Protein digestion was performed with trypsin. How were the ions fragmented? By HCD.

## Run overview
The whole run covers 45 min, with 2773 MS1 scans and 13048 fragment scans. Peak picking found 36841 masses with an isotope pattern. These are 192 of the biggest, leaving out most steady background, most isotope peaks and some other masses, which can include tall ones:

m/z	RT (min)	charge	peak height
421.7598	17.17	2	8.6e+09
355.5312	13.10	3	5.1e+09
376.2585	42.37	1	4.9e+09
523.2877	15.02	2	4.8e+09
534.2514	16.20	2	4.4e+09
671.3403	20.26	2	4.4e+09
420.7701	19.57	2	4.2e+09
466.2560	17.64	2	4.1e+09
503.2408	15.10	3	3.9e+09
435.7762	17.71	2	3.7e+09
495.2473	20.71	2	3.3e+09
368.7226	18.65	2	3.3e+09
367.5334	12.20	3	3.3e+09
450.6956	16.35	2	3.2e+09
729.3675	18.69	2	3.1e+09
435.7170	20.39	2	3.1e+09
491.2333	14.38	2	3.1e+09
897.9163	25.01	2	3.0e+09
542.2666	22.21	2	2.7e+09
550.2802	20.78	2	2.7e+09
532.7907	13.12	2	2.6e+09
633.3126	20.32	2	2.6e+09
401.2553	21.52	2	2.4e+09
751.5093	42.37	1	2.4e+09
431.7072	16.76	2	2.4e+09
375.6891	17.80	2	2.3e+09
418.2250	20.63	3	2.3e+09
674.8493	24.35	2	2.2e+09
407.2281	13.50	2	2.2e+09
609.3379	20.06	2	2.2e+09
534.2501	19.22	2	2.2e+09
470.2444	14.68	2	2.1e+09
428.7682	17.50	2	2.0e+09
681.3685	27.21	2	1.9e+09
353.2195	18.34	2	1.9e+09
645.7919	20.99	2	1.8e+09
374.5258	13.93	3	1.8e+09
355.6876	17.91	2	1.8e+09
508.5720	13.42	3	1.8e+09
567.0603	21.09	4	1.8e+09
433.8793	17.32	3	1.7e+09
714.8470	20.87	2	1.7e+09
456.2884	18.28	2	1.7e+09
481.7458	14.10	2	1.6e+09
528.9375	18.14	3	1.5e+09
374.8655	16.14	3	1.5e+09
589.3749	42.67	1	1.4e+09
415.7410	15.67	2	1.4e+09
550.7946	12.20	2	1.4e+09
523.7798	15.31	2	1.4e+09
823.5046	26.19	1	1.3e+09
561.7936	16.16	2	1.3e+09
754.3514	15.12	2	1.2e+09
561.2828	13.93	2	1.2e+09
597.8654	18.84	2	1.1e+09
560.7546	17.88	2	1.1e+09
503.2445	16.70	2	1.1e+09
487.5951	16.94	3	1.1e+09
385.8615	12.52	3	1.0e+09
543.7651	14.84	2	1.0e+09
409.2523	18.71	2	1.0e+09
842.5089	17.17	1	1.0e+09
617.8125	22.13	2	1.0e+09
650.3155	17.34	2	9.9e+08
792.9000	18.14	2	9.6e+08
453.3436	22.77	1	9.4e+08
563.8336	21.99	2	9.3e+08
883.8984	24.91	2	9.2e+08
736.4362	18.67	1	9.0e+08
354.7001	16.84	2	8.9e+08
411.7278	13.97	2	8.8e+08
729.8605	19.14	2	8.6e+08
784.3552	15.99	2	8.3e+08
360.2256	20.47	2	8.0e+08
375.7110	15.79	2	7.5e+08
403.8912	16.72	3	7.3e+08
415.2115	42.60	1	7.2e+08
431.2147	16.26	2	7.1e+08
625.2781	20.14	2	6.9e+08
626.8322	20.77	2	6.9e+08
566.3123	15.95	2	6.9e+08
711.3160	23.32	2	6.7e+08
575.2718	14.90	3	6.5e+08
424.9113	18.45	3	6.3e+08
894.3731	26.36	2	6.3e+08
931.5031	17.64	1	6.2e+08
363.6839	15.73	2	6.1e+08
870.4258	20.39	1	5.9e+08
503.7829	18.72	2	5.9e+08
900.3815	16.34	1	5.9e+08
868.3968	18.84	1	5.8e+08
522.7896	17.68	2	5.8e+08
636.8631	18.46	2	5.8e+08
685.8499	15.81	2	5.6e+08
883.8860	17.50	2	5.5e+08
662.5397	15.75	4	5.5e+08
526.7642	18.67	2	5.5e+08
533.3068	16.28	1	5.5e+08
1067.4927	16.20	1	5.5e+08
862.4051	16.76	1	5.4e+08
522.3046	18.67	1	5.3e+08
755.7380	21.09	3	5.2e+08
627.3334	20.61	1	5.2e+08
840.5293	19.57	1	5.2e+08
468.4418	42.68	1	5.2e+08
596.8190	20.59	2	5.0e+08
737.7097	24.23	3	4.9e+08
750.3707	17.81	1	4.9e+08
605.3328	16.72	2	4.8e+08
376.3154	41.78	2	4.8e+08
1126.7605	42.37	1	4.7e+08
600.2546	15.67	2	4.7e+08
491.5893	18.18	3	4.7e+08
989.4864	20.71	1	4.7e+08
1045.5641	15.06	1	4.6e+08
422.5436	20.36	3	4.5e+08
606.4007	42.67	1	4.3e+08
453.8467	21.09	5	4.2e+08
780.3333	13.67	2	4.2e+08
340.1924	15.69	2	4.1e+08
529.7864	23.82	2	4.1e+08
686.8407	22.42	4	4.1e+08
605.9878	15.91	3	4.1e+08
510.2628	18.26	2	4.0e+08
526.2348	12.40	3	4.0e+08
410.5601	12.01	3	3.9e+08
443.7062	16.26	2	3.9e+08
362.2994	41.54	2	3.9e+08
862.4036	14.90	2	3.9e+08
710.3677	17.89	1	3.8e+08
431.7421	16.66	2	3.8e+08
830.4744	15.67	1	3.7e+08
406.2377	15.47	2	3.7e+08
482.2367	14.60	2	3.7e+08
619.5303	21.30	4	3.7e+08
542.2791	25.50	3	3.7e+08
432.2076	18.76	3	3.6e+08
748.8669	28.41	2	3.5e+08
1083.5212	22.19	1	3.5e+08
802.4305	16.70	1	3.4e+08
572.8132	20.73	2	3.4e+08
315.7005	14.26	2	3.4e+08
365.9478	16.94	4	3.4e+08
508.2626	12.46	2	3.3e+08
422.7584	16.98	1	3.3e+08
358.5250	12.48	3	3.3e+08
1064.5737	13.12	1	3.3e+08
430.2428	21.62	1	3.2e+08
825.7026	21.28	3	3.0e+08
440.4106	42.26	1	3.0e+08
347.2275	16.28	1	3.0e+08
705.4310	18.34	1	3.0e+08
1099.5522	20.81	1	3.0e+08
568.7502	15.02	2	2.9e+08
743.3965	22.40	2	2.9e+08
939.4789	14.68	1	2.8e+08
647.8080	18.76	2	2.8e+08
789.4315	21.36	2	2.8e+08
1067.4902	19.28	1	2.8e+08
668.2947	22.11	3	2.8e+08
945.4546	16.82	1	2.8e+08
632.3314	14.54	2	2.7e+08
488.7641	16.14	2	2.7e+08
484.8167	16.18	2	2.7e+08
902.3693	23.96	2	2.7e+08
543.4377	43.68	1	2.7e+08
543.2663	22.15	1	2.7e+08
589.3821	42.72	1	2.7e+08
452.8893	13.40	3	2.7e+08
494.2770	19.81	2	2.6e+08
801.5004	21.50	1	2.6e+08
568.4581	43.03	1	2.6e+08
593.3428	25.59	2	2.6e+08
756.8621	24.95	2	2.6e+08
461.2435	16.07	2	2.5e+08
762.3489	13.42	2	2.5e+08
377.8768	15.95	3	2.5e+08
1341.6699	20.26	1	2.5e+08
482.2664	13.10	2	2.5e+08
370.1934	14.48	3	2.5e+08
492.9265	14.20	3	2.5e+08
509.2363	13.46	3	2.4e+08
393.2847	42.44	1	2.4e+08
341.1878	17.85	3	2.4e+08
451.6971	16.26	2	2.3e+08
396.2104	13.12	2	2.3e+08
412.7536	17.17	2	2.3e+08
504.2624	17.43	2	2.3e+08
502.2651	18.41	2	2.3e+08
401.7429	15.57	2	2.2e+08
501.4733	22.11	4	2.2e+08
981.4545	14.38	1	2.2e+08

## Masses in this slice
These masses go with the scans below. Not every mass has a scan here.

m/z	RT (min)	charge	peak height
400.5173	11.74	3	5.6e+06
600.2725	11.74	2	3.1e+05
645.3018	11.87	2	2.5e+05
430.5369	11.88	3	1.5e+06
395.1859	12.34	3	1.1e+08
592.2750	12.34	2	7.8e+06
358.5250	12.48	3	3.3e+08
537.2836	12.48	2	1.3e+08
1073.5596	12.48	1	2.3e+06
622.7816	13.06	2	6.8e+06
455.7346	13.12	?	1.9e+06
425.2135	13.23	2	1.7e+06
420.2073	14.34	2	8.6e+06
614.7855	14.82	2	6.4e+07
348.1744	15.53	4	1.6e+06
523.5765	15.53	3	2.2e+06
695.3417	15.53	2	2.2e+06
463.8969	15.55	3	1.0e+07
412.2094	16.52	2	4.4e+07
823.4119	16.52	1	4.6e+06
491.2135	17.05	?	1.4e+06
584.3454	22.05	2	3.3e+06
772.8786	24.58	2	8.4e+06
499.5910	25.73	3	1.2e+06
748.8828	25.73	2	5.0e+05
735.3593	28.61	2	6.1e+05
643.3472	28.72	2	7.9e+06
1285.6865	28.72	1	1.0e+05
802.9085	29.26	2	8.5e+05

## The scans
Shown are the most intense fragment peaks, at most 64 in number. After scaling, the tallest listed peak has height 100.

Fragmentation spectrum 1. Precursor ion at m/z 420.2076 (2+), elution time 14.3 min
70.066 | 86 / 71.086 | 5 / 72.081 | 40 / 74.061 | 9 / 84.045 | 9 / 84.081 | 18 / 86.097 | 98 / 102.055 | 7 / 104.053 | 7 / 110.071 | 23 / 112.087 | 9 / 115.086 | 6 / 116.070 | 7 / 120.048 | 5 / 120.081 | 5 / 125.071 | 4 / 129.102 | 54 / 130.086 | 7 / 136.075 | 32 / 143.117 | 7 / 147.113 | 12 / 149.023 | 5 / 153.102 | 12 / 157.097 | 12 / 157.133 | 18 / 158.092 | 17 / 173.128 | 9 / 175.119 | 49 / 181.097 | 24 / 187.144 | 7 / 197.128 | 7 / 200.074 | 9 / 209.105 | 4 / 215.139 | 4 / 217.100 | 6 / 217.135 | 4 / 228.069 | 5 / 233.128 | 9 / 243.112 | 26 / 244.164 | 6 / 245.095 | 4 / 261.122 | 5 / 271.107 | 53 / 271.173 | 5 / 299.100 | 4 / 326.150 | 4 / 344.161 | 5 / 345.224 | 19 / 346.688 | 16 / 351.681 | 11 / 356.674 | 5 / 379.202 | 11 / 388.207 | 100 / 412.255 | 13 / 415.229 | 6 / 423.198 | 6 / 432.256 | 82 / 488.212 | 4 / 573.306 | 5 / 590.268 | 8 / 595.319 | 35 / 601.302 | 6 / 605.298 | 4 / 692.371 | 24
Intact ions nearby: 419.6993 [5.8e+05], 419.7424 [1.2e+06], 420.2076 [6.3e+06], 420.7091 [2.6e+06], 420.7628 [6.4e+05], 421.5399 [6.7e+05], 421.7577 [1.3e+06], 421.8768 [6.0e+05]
Proposed sequence: M[Oxidation]PYSGLR
Conf.: secure
Other contenders: none
Peak identities: 70.066 -> immonium P, 86.097 -> immonium L/I, 104.053 -> immonium M, 112.087 -> immonium R-NH3, 120.048 -> a1, 136.075 -> immonium Y, 158.092 -> y1-NH3, 175.119 -> y1, 181.097 -> b2-CH4SO, 217.100 -> a2, 233.128 -> int(PY-CO), 245.095 -> b2, 261.122 -> int(PY), 271.173 -> y2-NH3, 344.161 -> b3-CH4SO, 345.224 -> y3, 346.688 -> y6^2, 388.207 -> parent-CH4SO^2, 415.229 -> y4-NH3, 432.256 -> y4, 488.212 -> b5-CH4SO, 595.319 -> y5, 692.371 -> y6

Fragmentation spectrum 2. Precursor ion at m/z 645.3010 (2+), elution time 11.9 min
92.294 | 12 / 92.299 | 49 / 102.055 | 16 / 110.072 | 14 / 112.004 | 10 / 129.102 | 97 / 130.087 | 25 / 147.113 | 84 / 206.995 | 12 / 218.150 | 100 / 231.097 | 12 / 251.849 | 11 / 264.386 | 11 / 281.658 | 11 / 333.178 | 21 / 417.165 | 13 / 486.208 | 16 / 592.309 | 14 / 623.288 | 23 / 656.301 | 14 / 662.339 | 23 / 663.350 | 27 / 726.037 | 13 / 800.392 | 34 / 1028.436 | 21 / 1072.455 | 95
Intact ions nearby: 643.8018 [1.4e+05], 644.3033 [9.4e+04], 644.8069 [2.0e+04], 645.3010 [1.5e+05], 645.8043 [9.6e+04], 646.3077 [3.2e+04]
Proposed sequence: TPGREDATEDAK
Conf.: probable
Other contenders: none
Peak identities: 102.055 -> immonium E, 129.102 -> y1-H2O, 130.087 -> y1-NH3, 147.113 -> y1, 218.150 -> y2, 231.097 -> int(TE), 333.178 -> y3, 417.165 -> int(EDAT), 656.301 -> b6, 1072.455 -> b10

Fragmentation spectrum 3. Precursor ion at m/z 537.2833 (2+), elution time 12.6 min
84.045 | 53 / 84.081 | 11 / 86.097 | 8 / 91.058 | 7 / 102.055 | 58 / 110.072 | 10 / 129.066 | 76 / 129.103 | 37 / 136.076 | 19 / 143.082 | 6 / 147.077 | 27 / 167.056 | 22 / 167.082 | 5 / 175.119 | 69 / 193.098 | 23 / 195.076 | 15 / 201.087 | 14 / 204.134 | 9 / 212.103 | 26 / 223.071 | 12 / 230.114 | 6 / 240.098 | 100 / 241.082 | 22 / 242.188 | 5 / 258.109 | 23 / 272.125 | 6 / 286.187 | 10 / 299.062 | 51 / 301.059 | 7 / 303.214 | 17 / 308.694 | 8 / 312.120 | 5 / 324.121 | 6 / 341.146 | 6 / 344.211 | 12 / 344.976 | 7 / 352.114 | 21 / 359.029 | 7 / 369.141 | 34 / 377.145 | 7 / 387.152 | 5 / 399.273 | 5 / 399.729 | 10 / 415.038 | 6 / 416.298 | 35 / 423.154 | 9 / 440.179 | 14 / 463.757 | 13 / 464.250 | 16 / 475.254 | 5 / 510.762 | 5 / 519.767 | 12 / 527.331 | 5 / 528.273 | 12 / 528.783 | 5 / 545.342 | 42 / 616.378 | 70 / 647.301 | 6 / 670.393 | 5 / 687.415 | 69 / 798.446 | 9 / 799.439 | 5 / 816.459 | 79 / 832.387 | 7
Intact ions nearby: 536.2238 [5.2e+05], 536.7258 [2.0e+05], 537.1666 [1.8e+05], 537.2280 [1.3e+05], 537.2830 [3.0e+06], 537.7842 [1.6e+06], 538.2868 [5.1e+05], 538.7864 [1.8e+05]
Proposed sequence: EQEAAELKR
Conf.: secure
Other contenders: none
Peak identities: 84.045 -> immonium E-H2O, 84.081 -> immonium K-NH3, 86.097 -> immonium L/I, 102.055 -> a1, 143.082 -> int(AA), 175.119 -> y1, 201.087 -> int(EA), 230.114 -> a2, 240.098 -> b2-H2O, 241.082 -> b2-NH3, 242.188 -> int(LK), 258.109 -> b2, 272.125 -> int(EAA), 286.187 -> y2-NH3, 303.214 -> y2, 308.694 -> y5^2, 344.211 -> y6^2, 369.141 -> b3-H2O, 387.152 -> b3, 399.273 -> y3-NH3, 399.729 -> y7-H2O^2, 416.298 -> y3, 440.179 -> b4-H2O, 463.757 -> y8-H2O^2, 464.250 -> y8-NH3^2, 527.331 -> y4-H2O, 528.273 -> parent-H2O^2, 545.342 -> y4, 616.378 -> y5, 670.393 -> y6-NH3, 687.415 -> y6, 798.446 -> y7-H2O, 799.439 -> y7-NH3, 816.459 -> y7

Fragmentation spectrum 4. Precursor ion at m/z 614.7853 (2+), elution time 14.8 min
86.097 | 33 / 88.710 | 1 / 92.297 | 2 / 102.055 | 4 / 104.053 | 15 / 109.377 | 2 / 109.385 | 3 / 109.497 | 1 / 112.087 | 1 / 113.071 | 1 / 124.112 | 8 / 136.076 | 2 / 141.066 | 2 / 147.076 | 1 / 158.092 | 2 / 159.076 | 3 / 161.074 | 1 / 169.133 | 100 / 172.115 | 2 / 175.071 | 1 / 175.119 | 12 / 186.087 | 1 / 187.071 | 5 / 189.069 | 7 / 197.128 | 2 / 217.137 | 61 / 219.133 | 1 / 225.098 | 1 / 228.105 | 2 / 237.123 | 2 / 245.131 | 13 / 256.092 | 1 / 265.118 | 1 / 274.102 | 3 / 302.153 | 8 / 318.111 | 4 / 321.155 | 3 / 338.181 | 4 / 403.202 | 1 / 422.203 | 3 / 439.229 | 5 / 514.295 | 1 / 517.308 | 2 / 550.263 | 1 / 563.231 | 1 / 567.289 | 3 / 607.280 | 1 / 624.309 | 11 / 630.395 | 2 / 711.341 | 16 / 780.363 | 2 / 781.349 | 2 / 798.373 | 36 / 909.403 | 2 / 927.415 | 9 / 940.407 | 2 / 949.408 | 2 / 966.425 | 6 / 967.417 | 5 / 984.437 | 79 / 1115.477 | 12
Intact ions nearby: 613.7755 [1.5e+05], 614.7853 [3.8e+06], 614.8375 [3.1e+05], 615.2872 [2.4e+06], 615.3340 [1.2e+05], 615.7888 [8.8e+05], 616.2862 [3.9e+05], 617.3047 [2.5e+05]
Proposed sequence: LMGESSGQTYR
Conf.: secure
Other contenders: none
Peak identities: 86.097 -> immonium L/I, 102.055 -> immonium E, 104.053 -> immonium M, 112.087 -> immonium R-NH3, 136.076 -> immonium Y, 147.076 -> int(SS-CO), 158.092 -> y1-NH3, 159.076 -> int(GE-CO), 161.074 -> int(MG-CO), 175.071 -> int(SS), 175.119 -> y1, 186.087 -> int(GQ), 187.071 -> int(GE), 189.069 -> int(MG), 217.137 -> a2, 237.123 -> int(TY-CO), 245.131 -> b2, 256.092 -> int(GES-H2O), 265.118 -> int(TY), 274.102 -> int(GES), 302.153 -> b3, 318.111 -> int(MGE), 321.155 -> y2-NH3, 338.181 -> y2, 422.203 -> y3-NH3, 439.229 -> y3, 550.263 -> y4-NH3, 567.289 -> y4, 607.280 -> y5-NH3, 624.309 -> y5, 711.341 -> y6, 780.363 -> y7-H2O, 781.349 -> y7-NH3, 798.373 -> y7, 909.403 -> y8-H2O, 927.415 -> y8, 966.425 -> y9-H2O, 967.417 -> y9-NH3, 984.437 -> y9, 1115.477 -> y10

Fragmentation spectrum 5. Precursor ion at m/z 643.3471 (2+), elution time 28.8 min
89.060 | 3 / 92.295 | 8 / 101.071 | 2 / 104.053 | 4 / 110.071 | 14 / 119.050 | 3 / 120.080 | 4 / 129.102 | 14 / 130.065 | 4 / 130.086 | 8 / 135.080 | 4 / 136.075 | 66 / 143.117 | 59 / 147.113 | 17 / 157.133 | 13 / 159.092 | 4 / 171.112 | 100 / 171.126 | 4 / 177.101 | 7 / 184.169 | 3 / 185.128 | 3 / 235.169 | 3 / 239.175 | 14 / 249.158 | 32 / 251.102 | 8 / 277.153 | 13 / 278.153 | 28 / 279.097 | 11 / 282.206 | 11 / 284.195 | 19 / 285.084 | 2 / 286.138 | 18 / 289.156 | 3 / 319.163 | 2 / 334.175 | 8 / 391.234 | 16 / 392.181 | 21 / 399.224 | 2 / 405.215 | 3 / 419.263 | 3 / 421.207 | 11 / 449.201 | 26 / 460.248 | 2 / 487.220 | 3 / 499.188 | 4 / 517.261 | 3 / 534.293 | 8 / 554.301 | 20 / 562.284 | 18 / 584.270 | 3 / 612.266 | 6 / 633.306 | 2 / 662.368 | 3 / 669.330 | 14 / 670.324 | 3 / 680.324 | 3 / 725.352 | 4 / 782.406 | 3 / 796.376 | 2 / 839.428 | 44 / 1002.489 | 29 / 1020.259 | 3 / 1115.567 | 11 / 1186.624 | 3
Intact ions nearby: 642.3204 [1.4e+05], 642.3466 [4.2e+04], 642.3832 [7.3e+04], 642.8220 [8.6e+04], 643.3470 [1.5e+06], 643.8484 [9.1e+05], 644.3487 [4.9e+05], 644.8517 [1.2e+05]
Proposed sequence: VALYGIDYLMK
Conf.: secure
Other contenders: none
Peak identities: 104.053 -> immonium M, 129.102 -> y1-H2O, 130.086 -> y1-NH3, 136.075 -> immonium Y, 143.117 -> a2, 147.113 -> y1, 157.133 -> int(AL-CO), 171.112 -> b2, 185.128 -> int(AL), 249.158 -> int(LY-CO), 251.102 -> int(DY-CO), 277.153 -> int(LY), 278.153 -> y2, 279.097 -> int(DY), 284.195 -> b3, 286.138 -> int(GID), 334.175 -> int(LYG), 391.234 -> y3, 392.181 -> int(IDY), 449.201 -> int(YGID), 554.301 -> y4, 669.330 -> y5, 782.406 -> y6, 839.428 -> y7, 1002.489 -> y8, 1115.567 -> y9, 1186.624 -> y10

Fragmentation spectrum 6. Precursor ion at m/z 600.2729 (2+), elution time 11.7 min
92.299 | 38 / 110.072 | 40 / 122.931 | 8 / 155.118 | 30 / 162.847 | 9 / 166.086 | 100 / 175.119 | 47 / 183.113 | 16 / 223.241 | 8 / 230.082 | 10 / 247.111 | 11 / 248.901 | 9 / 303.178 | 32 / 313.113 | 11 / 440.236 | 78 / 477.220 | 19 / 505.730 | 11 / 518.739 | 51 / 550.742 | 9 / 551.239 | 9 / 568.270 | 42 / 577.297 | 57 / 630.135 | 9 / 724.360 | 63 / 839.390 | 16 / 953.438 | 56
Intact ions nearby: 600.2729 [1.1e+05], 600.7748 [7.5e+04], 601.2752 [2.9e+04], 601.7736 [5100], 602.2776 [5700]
Proposed sequence: VM[Oxidation]NDFHHQR
Conf.: secure
Other contenders: none
Peak identities: 110.072 -> immonium H, 175.119 -> y1, 183.113 -> b2-CH4SO, 247.111 -> b2, 303.178 -> y2, 440.236 -> y3, 477.220 -> y7^2, 518.739 -> y8-CH4SO^2, 550.742 -> y8^2, 551.239 -> y8^2 iso1, 568.270 -> parent-CH4SO^2, 577.297 -> y4, 724.360 -> y5, 839.390 -> y6, 953.438 -> y7

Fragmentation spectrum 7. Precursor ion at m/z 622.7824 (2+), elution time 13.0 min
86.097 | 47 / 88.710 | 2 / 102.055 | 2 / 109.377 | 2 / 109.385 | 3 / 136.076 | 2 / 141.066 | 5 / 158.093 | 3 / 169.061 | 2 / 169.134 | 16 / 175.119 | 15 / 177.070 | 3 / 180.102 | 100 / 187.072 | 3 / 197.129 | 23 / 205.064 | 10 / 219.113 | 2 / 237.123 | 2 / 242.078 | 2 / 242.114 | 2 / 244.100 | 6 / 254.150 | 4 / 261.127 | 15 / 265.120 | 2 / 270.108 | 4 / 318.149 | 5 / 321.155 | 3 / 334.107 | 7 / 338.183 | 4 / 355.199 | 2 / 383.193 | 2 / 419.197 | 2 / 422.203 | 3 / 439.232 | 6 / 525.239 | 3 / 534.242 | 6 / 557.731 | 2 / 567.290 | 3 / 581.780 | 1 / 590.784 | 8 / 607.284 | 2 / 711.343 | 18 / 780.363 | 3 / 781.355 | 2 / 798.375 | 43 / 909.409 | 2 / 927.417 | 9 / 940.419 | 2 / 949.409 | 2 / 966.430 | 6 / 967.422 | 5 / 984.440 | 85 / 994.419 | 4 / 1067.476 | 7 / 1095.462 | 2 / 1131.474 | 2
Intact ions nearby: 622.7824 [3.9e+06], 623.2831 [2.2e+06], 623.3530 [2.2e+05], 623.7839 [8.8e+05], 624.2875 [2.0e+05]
Compared with scan 4, the neutral mass is about 15.99 Da heavier. Shared peaks include scan 4's y1, y2, y3, y4, y6, y7, y8 and y9. Shifted by that mass: that scan's b2 to 261.127, b3 to 318.149, y10 to 1131.474.
Proposed sequence: LM[Oxidation]GESSGQTYR
Conf.: secure
Other contenders: none
Peak identities: 86.097 -> immonium L/I, 102.055 -> immonium E, 136.076 -> immonium Y, 158.093 -> y1-NH3, 169.061 -> int(GE-H2O), 175.119 -> y1, 177.070 -> int(M[Oxidation]G-CO), 187.072 -> int(GE), 197.129 -> b2-CH4SO, 205.064 -> int(M[Oxidation]G), 237.123 -> int(TY-CO), 254.150 -> b3-CH4SO, 261.127 -> b2, 265.120 -> int(TY), 318.149 -> b3, 321.155 -> y2-NH3, 334.107 -> int(M[Oxidation]GE), 338.183 -> y2, 383.193 -> b4-CH4SO, 422.203 -> y3-NH3, 439.232 -> y3, 557.731 -> y10-NH3^2, 567.290 -> y4, 590.784 -> parent-CH4SO^2, 607.284 -> y5-NH3, 711.343 -> y6, 780.363 -> y7-H2O, 781.355 -> y7-NH3, 798.375 -> y7, 909.409 -> y8-H2O, 927.417 -> y8, 966.430 -> y9-H2O, 967.422 -> y9-NH3, 984.440 -> y9, 1067.476 -> y10-CH4SO, 1131.474 -> y10

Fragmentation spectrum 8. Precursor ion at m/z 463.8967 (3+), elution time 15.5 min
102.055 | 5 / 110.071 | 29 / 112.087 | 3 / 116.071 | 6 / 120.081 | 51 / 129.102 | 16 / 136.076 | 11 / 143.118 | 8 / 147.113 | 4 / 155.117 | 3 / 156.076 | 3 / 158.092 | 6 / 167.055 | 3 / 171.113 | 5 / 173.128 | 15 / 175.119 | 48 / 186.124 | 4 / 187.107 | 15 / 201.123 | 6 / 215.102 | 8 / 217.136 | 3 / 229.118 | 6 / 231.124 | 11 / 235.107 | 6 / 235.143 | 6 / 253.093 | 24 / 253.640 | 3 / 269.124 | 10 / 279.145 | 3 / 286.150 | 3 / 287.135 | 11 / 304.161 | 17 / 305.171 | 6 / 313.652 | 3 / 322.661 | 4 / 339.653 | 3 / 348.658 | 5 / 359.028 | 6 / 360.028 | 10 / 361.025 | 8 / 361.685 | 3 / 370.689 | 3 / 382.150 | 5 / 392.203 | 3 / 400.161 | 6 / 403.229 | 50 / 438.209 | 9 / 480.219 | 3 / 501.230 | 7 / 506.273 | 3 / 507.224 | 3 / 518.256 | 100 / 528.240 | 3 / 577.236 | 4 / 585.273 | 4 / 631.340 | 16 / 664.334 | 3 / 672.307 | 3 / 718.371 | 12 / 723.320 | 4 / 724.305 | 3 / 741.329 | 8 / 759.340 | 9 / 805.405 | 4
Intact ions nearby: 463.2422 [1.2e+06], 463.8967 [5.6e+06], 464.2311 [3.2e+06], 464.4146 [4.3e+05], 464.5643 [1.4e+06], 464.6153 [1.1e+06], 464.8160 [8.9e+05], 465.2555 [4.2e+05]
Proposed sequence: GKHDFSSIDVER
Conf.: secure
Other contenders: none
Peak identities: 102.055 -> immonium E, 110.071 -> immonium H, 112.087 -> immonium R-NH3, 120.081 -> immonium F, 158.092 -> y1-NH3, 173.128 -> int(SI-CO), 175.119 -> y1, 186.124 -> b2, 187.107 -> int(DV-CO), 201.123 -> int(SI), 215.102 -> int(DV), 229.118 -> int(ID), 235.107 -> int(FS), 253.093 -> int(HD), 286.150 -> y2-H2O, 287.135 -> y2-NH3, 304.161 -> y2, 305.171 -> b3-H2O, 400.161 -> int(HDF), 403.229 -> y3, 438.209 -> b4, 501.230 -> y4-NH3, 518.256 -> y4, 585.273 -> b5, 631.340 -> y5, 672.307 -> b6, 718.371 -> y6, 741.329 -> b7-H2O, 759.340 -> b7, 805.405 -> y7

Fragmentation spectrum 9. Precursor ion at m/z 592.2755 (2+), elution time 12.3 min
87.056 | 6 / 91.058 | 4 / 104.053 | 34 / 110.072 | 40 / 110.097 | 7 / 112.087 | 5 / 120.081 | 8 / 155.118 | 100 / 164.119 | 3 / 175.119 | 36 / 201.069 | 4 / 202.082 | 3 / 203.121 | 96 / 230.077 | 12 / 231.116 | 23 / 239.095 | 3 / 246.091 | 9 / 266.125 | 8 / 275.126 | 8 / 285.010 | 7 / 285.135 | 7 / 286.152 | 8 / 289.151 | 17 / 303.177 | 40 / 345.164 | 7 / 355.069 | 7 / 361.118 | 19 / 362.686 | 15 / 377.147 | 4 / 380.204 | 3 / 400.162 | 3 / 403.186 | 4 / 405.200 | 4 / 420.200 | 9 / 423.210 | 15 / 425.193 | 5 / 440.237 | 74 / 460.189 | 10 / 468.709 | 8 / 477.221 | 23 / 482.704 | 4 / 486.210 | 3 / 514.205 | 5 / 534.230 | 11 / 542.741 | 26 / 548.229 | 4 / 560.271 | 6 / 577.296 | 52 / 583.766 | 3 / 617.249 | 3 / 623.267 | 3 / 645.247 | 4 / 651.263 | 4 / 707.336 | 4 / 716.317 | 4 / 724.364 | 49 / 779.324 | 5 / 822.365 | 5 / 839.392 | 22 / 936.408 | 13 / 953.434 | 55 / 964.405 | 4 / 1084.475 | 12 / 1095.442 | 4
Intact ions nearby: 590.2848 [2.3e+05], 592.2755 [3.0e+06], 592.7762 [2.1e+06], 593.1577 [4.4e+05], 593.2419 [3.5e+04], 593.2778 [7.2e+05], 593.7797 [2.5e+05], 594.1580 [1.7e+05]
Relative to scan 6, the neutral mass is about 15.99 Da lighter. The peaks in common include that scan's y1, y2, y3, y4, y5, y6, y7 and y7^2. Shifted by that mass, divided by the ion's charge: scan 6's b2 to 231.116, y8^2 to 542.741.
Proposed sequence: VMNDFHHQR
Conf.: secure
Other contenders: none
Peak identities: 87.056 -> immonium N, 104.053 -> immonium M, 110.072 -> immonium H, 112.087 -> immonium R-NH3, 120.081 -> immonium F, 175.119 -> y1, 202.082 -> int(ND-CO), 203.121 -> a2, 230.077 -> int(ND), 231.116 -> b2, 246.091 -> int(MN), 266.125 -> int(HQ), 275.126 -> int(HH), 285.135 -> int(FH), 286.152 -> y2-NH3, 289.151 -> y4^2, 303.177 -> y2, 361.118 -> int(MND), 362.686 -> y5^2, 377.147 -> int(NDF), 400.162 -> int(DFH), 403.186 -> int(HHQ), 420.200 -> y6^2, 423.210 -> y3-NH3, 440.237 -> y3, 460.189 -> b4, 468.709 -> y7-NH3^2, 477.221 -> y7^2, 514.205 -> int(NDFH), 534.230 -> y8-NH3^2, 542.741 -> y8^2, 560.271 -> y4-NH3, 577.296 -> y4, 583.766 -> parent-NH3^2, 707.336 -> y5-NH3, 724.364 -> y5, 822.365 -> y6-NH3, 839.392 -> y6, 936.408 -> y7-NH3, 953.434 -> y7, 1084.475 -> y8

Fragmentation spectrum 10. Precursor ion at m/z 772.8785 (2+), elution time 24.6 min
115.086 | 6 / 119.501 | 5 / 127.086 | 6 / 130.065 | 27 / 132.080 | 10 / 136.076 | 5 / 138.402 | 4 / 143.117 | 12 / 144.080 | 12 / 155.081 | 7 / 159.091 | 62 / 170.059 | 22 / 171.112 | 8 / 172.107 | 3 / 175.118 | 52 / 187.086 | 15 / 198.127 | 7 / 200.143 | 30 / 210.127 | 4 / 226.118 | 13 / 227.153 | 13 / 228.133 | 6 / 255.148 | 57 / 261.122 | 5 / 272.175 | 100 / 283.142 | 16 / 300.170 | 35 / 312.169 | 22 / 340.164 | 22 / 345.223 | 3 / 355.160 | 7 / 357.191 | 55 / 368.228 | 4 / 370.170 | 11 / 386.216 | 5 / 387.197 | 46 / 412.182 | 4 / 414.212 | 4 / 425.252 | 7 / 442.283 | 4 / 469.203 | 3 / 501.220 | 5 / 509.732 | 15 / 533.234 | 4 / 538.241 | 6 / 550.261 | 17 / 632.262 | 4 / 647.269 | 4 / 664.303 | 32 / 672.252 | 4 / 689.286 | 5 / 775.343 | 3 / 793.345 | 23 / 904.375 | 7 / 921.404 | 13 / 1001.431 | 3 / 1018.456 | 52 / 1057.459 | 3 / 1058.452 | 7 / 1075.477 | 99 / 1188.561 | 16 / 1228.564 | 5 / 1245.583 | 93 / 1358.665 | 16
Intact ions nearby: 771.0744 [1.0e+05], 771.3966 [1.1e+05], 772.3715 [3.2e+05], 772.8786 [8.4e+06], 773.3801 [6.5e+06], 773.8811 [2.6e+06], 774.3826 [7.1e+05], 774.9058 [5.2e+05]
Proposed sequence: unidentified

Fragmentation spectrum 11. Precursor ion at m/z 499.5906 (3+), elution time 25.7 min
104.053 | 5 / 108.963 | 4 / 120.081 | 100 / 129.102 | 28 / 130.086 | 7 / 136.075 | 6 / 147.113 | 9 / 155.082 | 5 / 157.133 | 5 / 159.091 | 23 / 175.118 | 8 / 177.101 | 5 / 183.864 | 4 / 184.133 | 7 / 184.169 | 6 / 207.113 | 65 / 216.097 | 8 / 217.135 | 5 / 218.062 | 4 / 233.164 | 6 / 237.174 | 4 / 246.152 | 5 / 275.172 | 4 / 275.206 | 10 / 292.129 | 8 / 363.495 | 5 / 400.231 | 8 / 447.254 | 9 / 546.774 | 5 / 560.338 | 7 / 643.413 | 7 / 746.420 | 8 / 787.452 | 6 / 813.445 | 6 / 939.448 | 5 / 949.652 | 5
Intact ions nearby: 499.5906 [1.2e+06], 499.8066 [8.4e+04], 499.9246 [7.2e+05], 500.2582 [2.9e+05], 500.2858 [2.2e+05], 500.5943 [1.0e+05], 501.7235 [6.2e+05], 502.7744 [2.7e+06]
Proposed sequence: SGFLSQMWIGDKK
Conf.: secure
Other contenders: none
Peak identities: 104.053 -> immonium M, 120.081 -> immonium F, 129.102 -> y1-H2O, 130.086 -> y1-NH3, 147.113 -> y1, 159.091 -> immonium W, 216.097 -> int(SQ), 275.206 -> y2, 292.129 -> b3, 447.254 -> y4, 546.774 -> y9^2, 560.338 -> y5, 746.420 -> y6

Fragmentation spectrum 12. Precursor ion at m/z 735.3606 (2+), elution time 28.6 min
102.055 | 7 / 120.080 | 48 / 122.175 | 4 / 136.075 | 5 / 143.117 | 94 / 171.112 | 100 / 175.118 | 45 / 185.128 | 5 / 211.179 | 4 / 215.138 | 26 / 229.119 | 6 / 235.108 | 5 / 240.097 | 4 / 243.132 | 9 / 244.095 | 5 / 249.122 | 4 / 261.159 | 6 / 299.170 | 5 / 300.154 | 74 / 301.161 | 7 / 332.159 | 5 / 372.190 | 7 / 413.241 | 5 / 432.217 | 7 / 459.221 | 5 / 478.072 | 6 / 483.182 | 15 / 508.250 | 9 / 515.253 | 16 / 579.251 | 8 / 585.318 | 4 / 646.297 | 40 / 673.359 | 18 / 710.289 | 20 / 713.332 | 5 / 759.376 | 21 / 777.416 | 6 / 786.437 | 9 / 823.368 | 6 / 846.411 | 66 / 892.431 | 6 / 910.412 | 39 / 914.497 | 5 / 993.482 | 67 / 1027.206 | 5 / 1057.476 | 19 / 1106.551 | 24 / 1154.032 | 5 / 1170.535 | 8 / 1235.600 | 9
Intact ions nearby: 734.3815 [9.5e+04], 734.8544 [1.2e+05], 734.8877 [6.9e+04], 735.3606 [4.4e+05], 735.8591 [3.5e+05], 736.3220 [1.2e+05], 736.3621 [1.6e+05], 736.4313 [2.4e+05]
Proposed sequence: AVELFSLMM[Oxidation]QER
Conf.: probable
Other contenders: AVELFSLM[Oxidation]MQER, outside chance
Too few site-determining ions to place the modification firmly.
Peak identities for the leading candidate: 102.055 -> immonium E, 120.080 -> immonium F, 143.117 -> a2, 171.112 -> b2, 175.118 -> y1, 215.138 -> int(EL-CO), 229.119 -> int(VE), 235.108 -> int(FS), 243.132 -> int(EL), 261.159 -> int(LF), 300.154 -> b3, 413.241 -> b4, 432.217 -> y3, 515.253 -> y4-CH4SO, 579.251 -> y4, 646.297 -> y5-CH4SO, 710.289 -> y5, 759.376 -> y6-CH4SO, 823.368 -> y6, 846.411 -> y7-CH4SO, 910.412 -> y7, 993.482 -> y8-CH4SO, 1057.476 -> y8, 1235.600 -> y10-CH4SO

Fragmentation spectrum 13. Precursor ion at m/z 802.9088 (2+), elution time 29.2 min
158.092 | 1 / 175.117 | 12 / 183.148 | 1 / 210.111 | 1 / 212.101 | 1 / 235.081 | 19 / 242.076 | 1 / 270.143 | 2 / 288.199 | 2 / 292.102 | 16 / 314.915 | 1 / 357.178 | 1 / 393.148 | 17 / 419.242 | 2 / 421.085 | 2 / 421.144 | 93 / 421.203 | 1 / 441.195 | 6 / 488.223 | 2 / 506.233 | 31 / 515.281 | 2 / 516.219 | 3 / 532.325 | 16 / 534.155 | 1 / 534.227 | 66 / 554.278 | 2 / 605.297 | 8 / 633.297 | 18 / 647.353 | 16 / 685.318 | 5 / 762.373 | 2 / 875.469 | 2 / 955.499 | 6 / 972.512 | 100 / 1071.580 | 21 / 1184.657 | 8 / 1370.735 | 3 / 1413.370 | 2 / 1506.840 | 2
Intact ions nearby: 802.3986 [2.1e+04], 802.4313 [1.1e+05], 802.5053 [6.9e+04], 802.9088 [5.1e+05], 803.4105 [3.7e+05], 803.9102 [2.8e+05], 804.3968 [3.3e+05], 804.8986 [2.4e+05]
Proposed sequence: HN[Ammonia-loss]GEIVPLDDIMLR
Conf.: favoured
Other contenders: none
Peak identities: 158.092 -> y1-NH3, 175.117 -> y1, 235.081 -> b2, 288.199 -> y2, 292.102 -> b3, 393.148 -> a4, 419.242 -> y3, 421.144 -> b4, 441.195 -> int(PLDD), 506.233 -> a5, 516.219 -> b5-H2O, 532.325 -> y4, 534.227 -> b5, 554.278 -> int(PLDDI), 605.297 -> a6, 633.297 -> b6, 647.353 -> y5, 685.318 -> int(PLDDIM), 762.373 -> y6, 875.469 -> y7, 955.499 -> y8-NH3, 972.512 -> y8, 1071.580 -> y9, 1184.657 -> y10, 1370.735 -> y12

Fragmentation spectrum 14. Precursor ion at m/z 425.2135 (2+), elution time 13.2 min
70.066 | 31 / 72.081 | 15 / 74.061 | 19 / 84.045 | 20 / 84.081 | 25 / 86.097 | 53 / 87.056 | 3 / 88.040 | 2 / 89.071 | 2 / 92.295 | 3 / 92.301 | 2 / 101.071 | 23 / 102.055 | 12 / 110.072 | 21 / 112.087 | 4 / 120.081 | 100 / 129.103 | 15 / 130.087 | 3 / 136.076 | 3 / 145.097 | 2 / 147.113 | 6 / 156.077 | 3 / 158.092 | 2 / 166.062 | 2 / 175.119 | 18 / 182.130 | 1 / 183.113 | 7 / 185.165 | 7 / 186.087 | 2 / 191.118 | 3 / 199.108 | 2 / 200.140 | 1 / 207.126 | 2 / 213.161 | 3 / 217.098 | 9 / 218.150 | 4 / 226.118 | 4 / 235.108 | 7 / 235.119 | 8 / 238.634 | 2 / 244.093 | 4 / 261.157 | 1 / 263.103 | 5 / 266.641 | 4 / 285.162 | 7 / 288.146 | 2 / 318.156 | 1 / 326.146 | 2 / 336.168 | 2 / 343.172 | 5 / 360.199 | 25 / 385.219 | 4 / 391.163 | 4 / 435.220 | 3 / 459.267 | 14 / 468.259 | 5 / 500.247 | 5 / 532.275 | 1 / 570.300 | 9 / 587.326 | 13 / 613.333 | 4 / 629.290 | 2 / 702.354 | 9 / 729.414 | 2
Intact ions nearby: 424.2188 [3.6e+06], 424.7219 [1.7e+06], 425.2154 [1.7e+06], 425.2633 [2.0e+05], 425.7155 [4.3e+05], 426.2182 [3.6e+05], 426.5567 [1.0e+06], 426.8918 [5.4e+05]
Proposed sequence: FDQVGQR
Conf.: secure
Other contenders: none
Peak identities: 72.081 -> immonium V, 84.045 -> immonium Q-NH3, 88.040 -> immonium D, 101.071 -> immonium Q, 112.087 -> immonium R-NH3, 120.081 -> immonium F, 158.092 -> y1-NH3, 175.119 -> y1, 235.108 -> a2, 263.103 -> b2, 343.172 -> y3-NH3, 360.199 -> y3, 391.163 -> b3, 459.267 -> y4, 570.300 -> y5-NH3, 587.326 -> y5, 702.354 -> y6
Likely co-fragmented peptide: LDRLDEPSSNK (3+, m/z 425.22): 147.113 -> y1, 261.157 -> y2, 385.219 -> b3, 435.220 -> y4, 532.275 -> y5, 613.333 -> b5

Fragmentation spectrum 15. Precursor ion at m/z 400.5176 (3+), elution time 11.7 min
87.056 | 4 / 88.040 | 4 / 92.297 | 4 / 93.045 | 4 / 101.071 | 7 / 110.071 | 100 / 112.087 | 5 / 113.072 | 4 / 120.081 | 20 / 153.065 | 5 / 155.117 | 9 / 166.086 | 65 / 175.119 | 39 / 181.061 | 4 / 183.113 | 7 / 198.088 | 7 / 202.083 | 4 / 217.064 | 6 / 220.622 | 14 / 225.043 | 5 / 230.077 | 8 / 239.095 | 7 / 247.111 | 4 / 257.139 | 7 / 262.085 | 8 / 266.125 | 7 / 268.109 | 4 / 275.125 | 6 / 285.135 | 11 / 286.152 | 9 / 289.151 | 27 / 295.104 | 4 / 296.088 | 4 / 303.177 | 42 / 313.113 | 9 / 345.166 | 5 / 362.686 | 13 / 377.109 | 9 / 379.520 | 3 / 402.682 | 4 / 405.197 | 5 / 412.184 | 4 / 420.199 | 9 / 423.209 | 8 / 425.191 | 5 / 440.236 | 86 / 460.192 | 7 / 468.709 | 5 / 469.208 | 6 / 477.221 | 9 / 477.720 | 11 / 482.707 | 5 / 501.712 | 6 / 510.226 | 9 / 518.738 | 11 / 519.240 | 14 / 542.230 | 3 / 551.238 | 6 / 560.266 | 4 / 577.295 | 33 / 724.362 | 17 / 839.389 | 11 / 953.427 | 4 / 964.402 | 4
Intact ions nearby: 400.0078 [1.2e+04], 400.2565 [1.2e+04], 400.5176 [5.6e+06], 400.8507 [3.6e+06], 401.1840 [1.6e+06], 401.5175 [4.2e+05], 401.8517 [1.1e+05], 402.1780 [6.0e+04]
Same neutral mass as scan 6, in a different charge state and at about the same time. Recurring here: scan 6's y1, y2, y3, y4, y5, y6, y7 and y7^2.
Proposed sequence: VM[Oxidation]NDFHHQR
Conf.: secure
Other contenders: none
Peak identities: 87.056 -> immonium N, 88.040 -> immonium D, 101.071 -> immonium Q, 110.071 -> immonium H, 112.087 -> immonium R-NH3, 120.081 -> immonium F, 175.119 -> y1, 183.113 -> b2-CH4SO, 202.083 -> int(ND-CO), 220.622 -> y3^2, 230.077 -> int(ND), 247.111 -> b2, 257.139 -> int(FH-CO), 262.085 -> int(M[Oxidation]N), 266.125 -> int(HQ), 275.125 -> int(HH), 285.135 -> int(FH), 286.152 -> y2-NH3, 289.151 -> y4^2, 303.177 -> y2, 362.686 -> y5^2, 412.184 -> b4-CH4SO, 420.199 -> y6^2, 423.209 -> y3-NH3, 440.236 -> y3, 468.709 -> y7-NH3^2, 477.221 -> y7^2, 477.720 -> y7^2 iso1, 542.230 -> y8-NH3^2, 560.266 -> y4-NH3, 577.295 -> y4, 724.362 -> y5, 839.389 -> y6, 953.427 -> y7

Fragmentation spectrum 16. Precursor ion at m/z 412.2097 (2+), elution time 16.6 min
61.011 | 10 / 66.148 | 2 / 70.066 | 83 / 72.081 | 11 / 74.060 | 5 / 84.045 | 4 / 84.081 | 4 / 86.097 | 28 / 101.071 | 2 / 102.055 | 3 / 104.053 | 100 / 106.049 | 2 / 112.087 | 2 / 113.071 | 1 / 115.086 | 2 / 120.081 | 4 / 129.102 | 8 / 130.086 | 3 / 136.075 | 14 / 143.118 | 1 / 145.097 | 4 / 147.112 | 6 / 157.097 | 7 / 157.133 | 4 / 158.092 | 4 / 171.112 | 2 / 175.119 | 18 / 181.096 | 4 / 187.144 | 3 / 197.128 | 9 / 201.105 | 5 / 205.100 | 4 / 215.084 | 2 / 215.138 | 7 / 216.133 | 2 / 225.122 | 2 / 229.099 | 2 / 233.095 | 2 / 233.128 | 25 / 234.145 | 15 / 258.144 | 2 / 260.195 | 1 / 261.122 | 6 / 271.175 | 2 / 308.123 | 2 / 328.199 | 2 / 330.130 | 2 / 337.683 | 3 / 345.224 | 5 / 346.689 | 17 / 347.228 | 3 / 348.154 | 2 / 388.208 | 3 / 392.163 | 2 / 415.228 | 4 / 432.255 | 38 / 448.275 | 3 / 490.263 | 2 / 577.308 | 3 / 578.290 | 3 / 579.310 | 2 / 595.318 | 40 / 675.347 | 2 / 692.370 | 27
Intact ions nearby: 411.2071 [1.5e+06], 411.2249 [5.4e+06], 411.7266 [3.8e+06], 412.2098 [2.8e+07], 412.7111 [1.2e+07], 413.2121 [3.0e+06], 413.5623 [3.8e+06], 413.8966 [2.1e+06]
Against scan 1, the neutral mass is about 16.00 Da lighter. Shared peaks include scan 1's y1, y3, y4, y5, y6 and y6^2. Moved by the same mass: that scan's b2 to 229.099.
Proposed sequence: MPYSGLR
Conf.: secure
Other contenders: none
Peak identities: 70.066 -> immonium P, 86.097 -> immonium L/I, 104.053 -> immonium M, 112.087 -> immonium R-NH3, 136.075 -> immonium Y, 143.118 -> int(GL-CO), 158.092 -> y1-NH3, 171.112 -> int(GL), 175.119 -> y1, 201.105 -> a2, 229.099 -> b2, 233.128 -> int(PY-CO), 258.144 -> int(SGL), 261.122 -> int(PY), 271.175 -> y2-NH3, 308.123 -> int(YSG), 328.199 -> y3-NH3, 337.683 -> y6-H2O^2, 345.224 -> y3, 346.689 -> y6^2, 348.154 -> int(PYS), 392.163 -> b3, 415.228 -> y4-NH3, 432.255 -> y4, 577.308 -> y5-H2O, 578.290 -> y5-NH3, 595.318 -> y5, 675.347 -> y6-NH3, 692.370 -> y6

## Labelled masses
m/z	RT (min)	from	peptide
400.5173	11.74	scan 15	VM[Oxidation]NDFHHQR
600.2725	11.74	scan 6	VM[Oxidation]NDFHHQR
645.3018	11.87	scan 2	TPGREDATEDAK
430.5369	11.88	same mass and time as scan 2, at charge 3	TPGREDATEDAK
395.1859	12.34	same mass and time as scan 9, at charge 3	VMNDFHHQR
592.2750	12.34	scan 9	VMNDFHHQR
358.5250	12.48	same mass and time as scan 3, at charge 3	EQEAAELKR
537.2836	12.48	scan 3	EQEAAELKR
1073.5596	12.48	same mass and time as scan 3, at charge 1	EQEAAELKR
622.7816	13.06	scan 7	LM[Oxidation]GESSGQTYR
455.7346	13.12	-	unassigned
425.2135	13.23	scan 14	FDQVGQR
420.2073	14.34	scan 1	M[Oxidation]PYSGLR
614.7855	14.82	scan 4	LMGESSGQTYR
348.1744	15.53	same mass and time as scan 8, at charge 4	GKHDFSSIDVER
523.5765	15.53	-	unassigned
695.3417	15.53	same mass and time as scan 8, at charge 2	GKHDFSSIDVER
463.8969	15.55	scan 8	GKHDFSSIDVER
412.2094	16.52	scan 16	MPYSGLR
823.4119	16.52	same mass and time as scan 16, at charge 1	MPYSGLR
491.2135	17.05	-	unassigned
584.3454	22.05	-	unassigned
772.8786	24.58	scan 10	unassigned
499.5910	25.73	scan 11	SGFLSQMWIGDKK
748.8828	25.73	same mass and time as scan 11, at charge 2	SGFLSQMWIGDKK
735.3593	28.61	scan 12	AVELFSLMM[Oxidation]QER (site uncertain)
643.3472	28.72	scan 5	VALYGIDYLMK
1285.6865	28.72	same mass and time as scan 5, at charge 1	VALYGIDYLMK
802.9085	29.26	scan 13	HN[Ammonia-loss]GEIVPLDDIMLR (uncertain)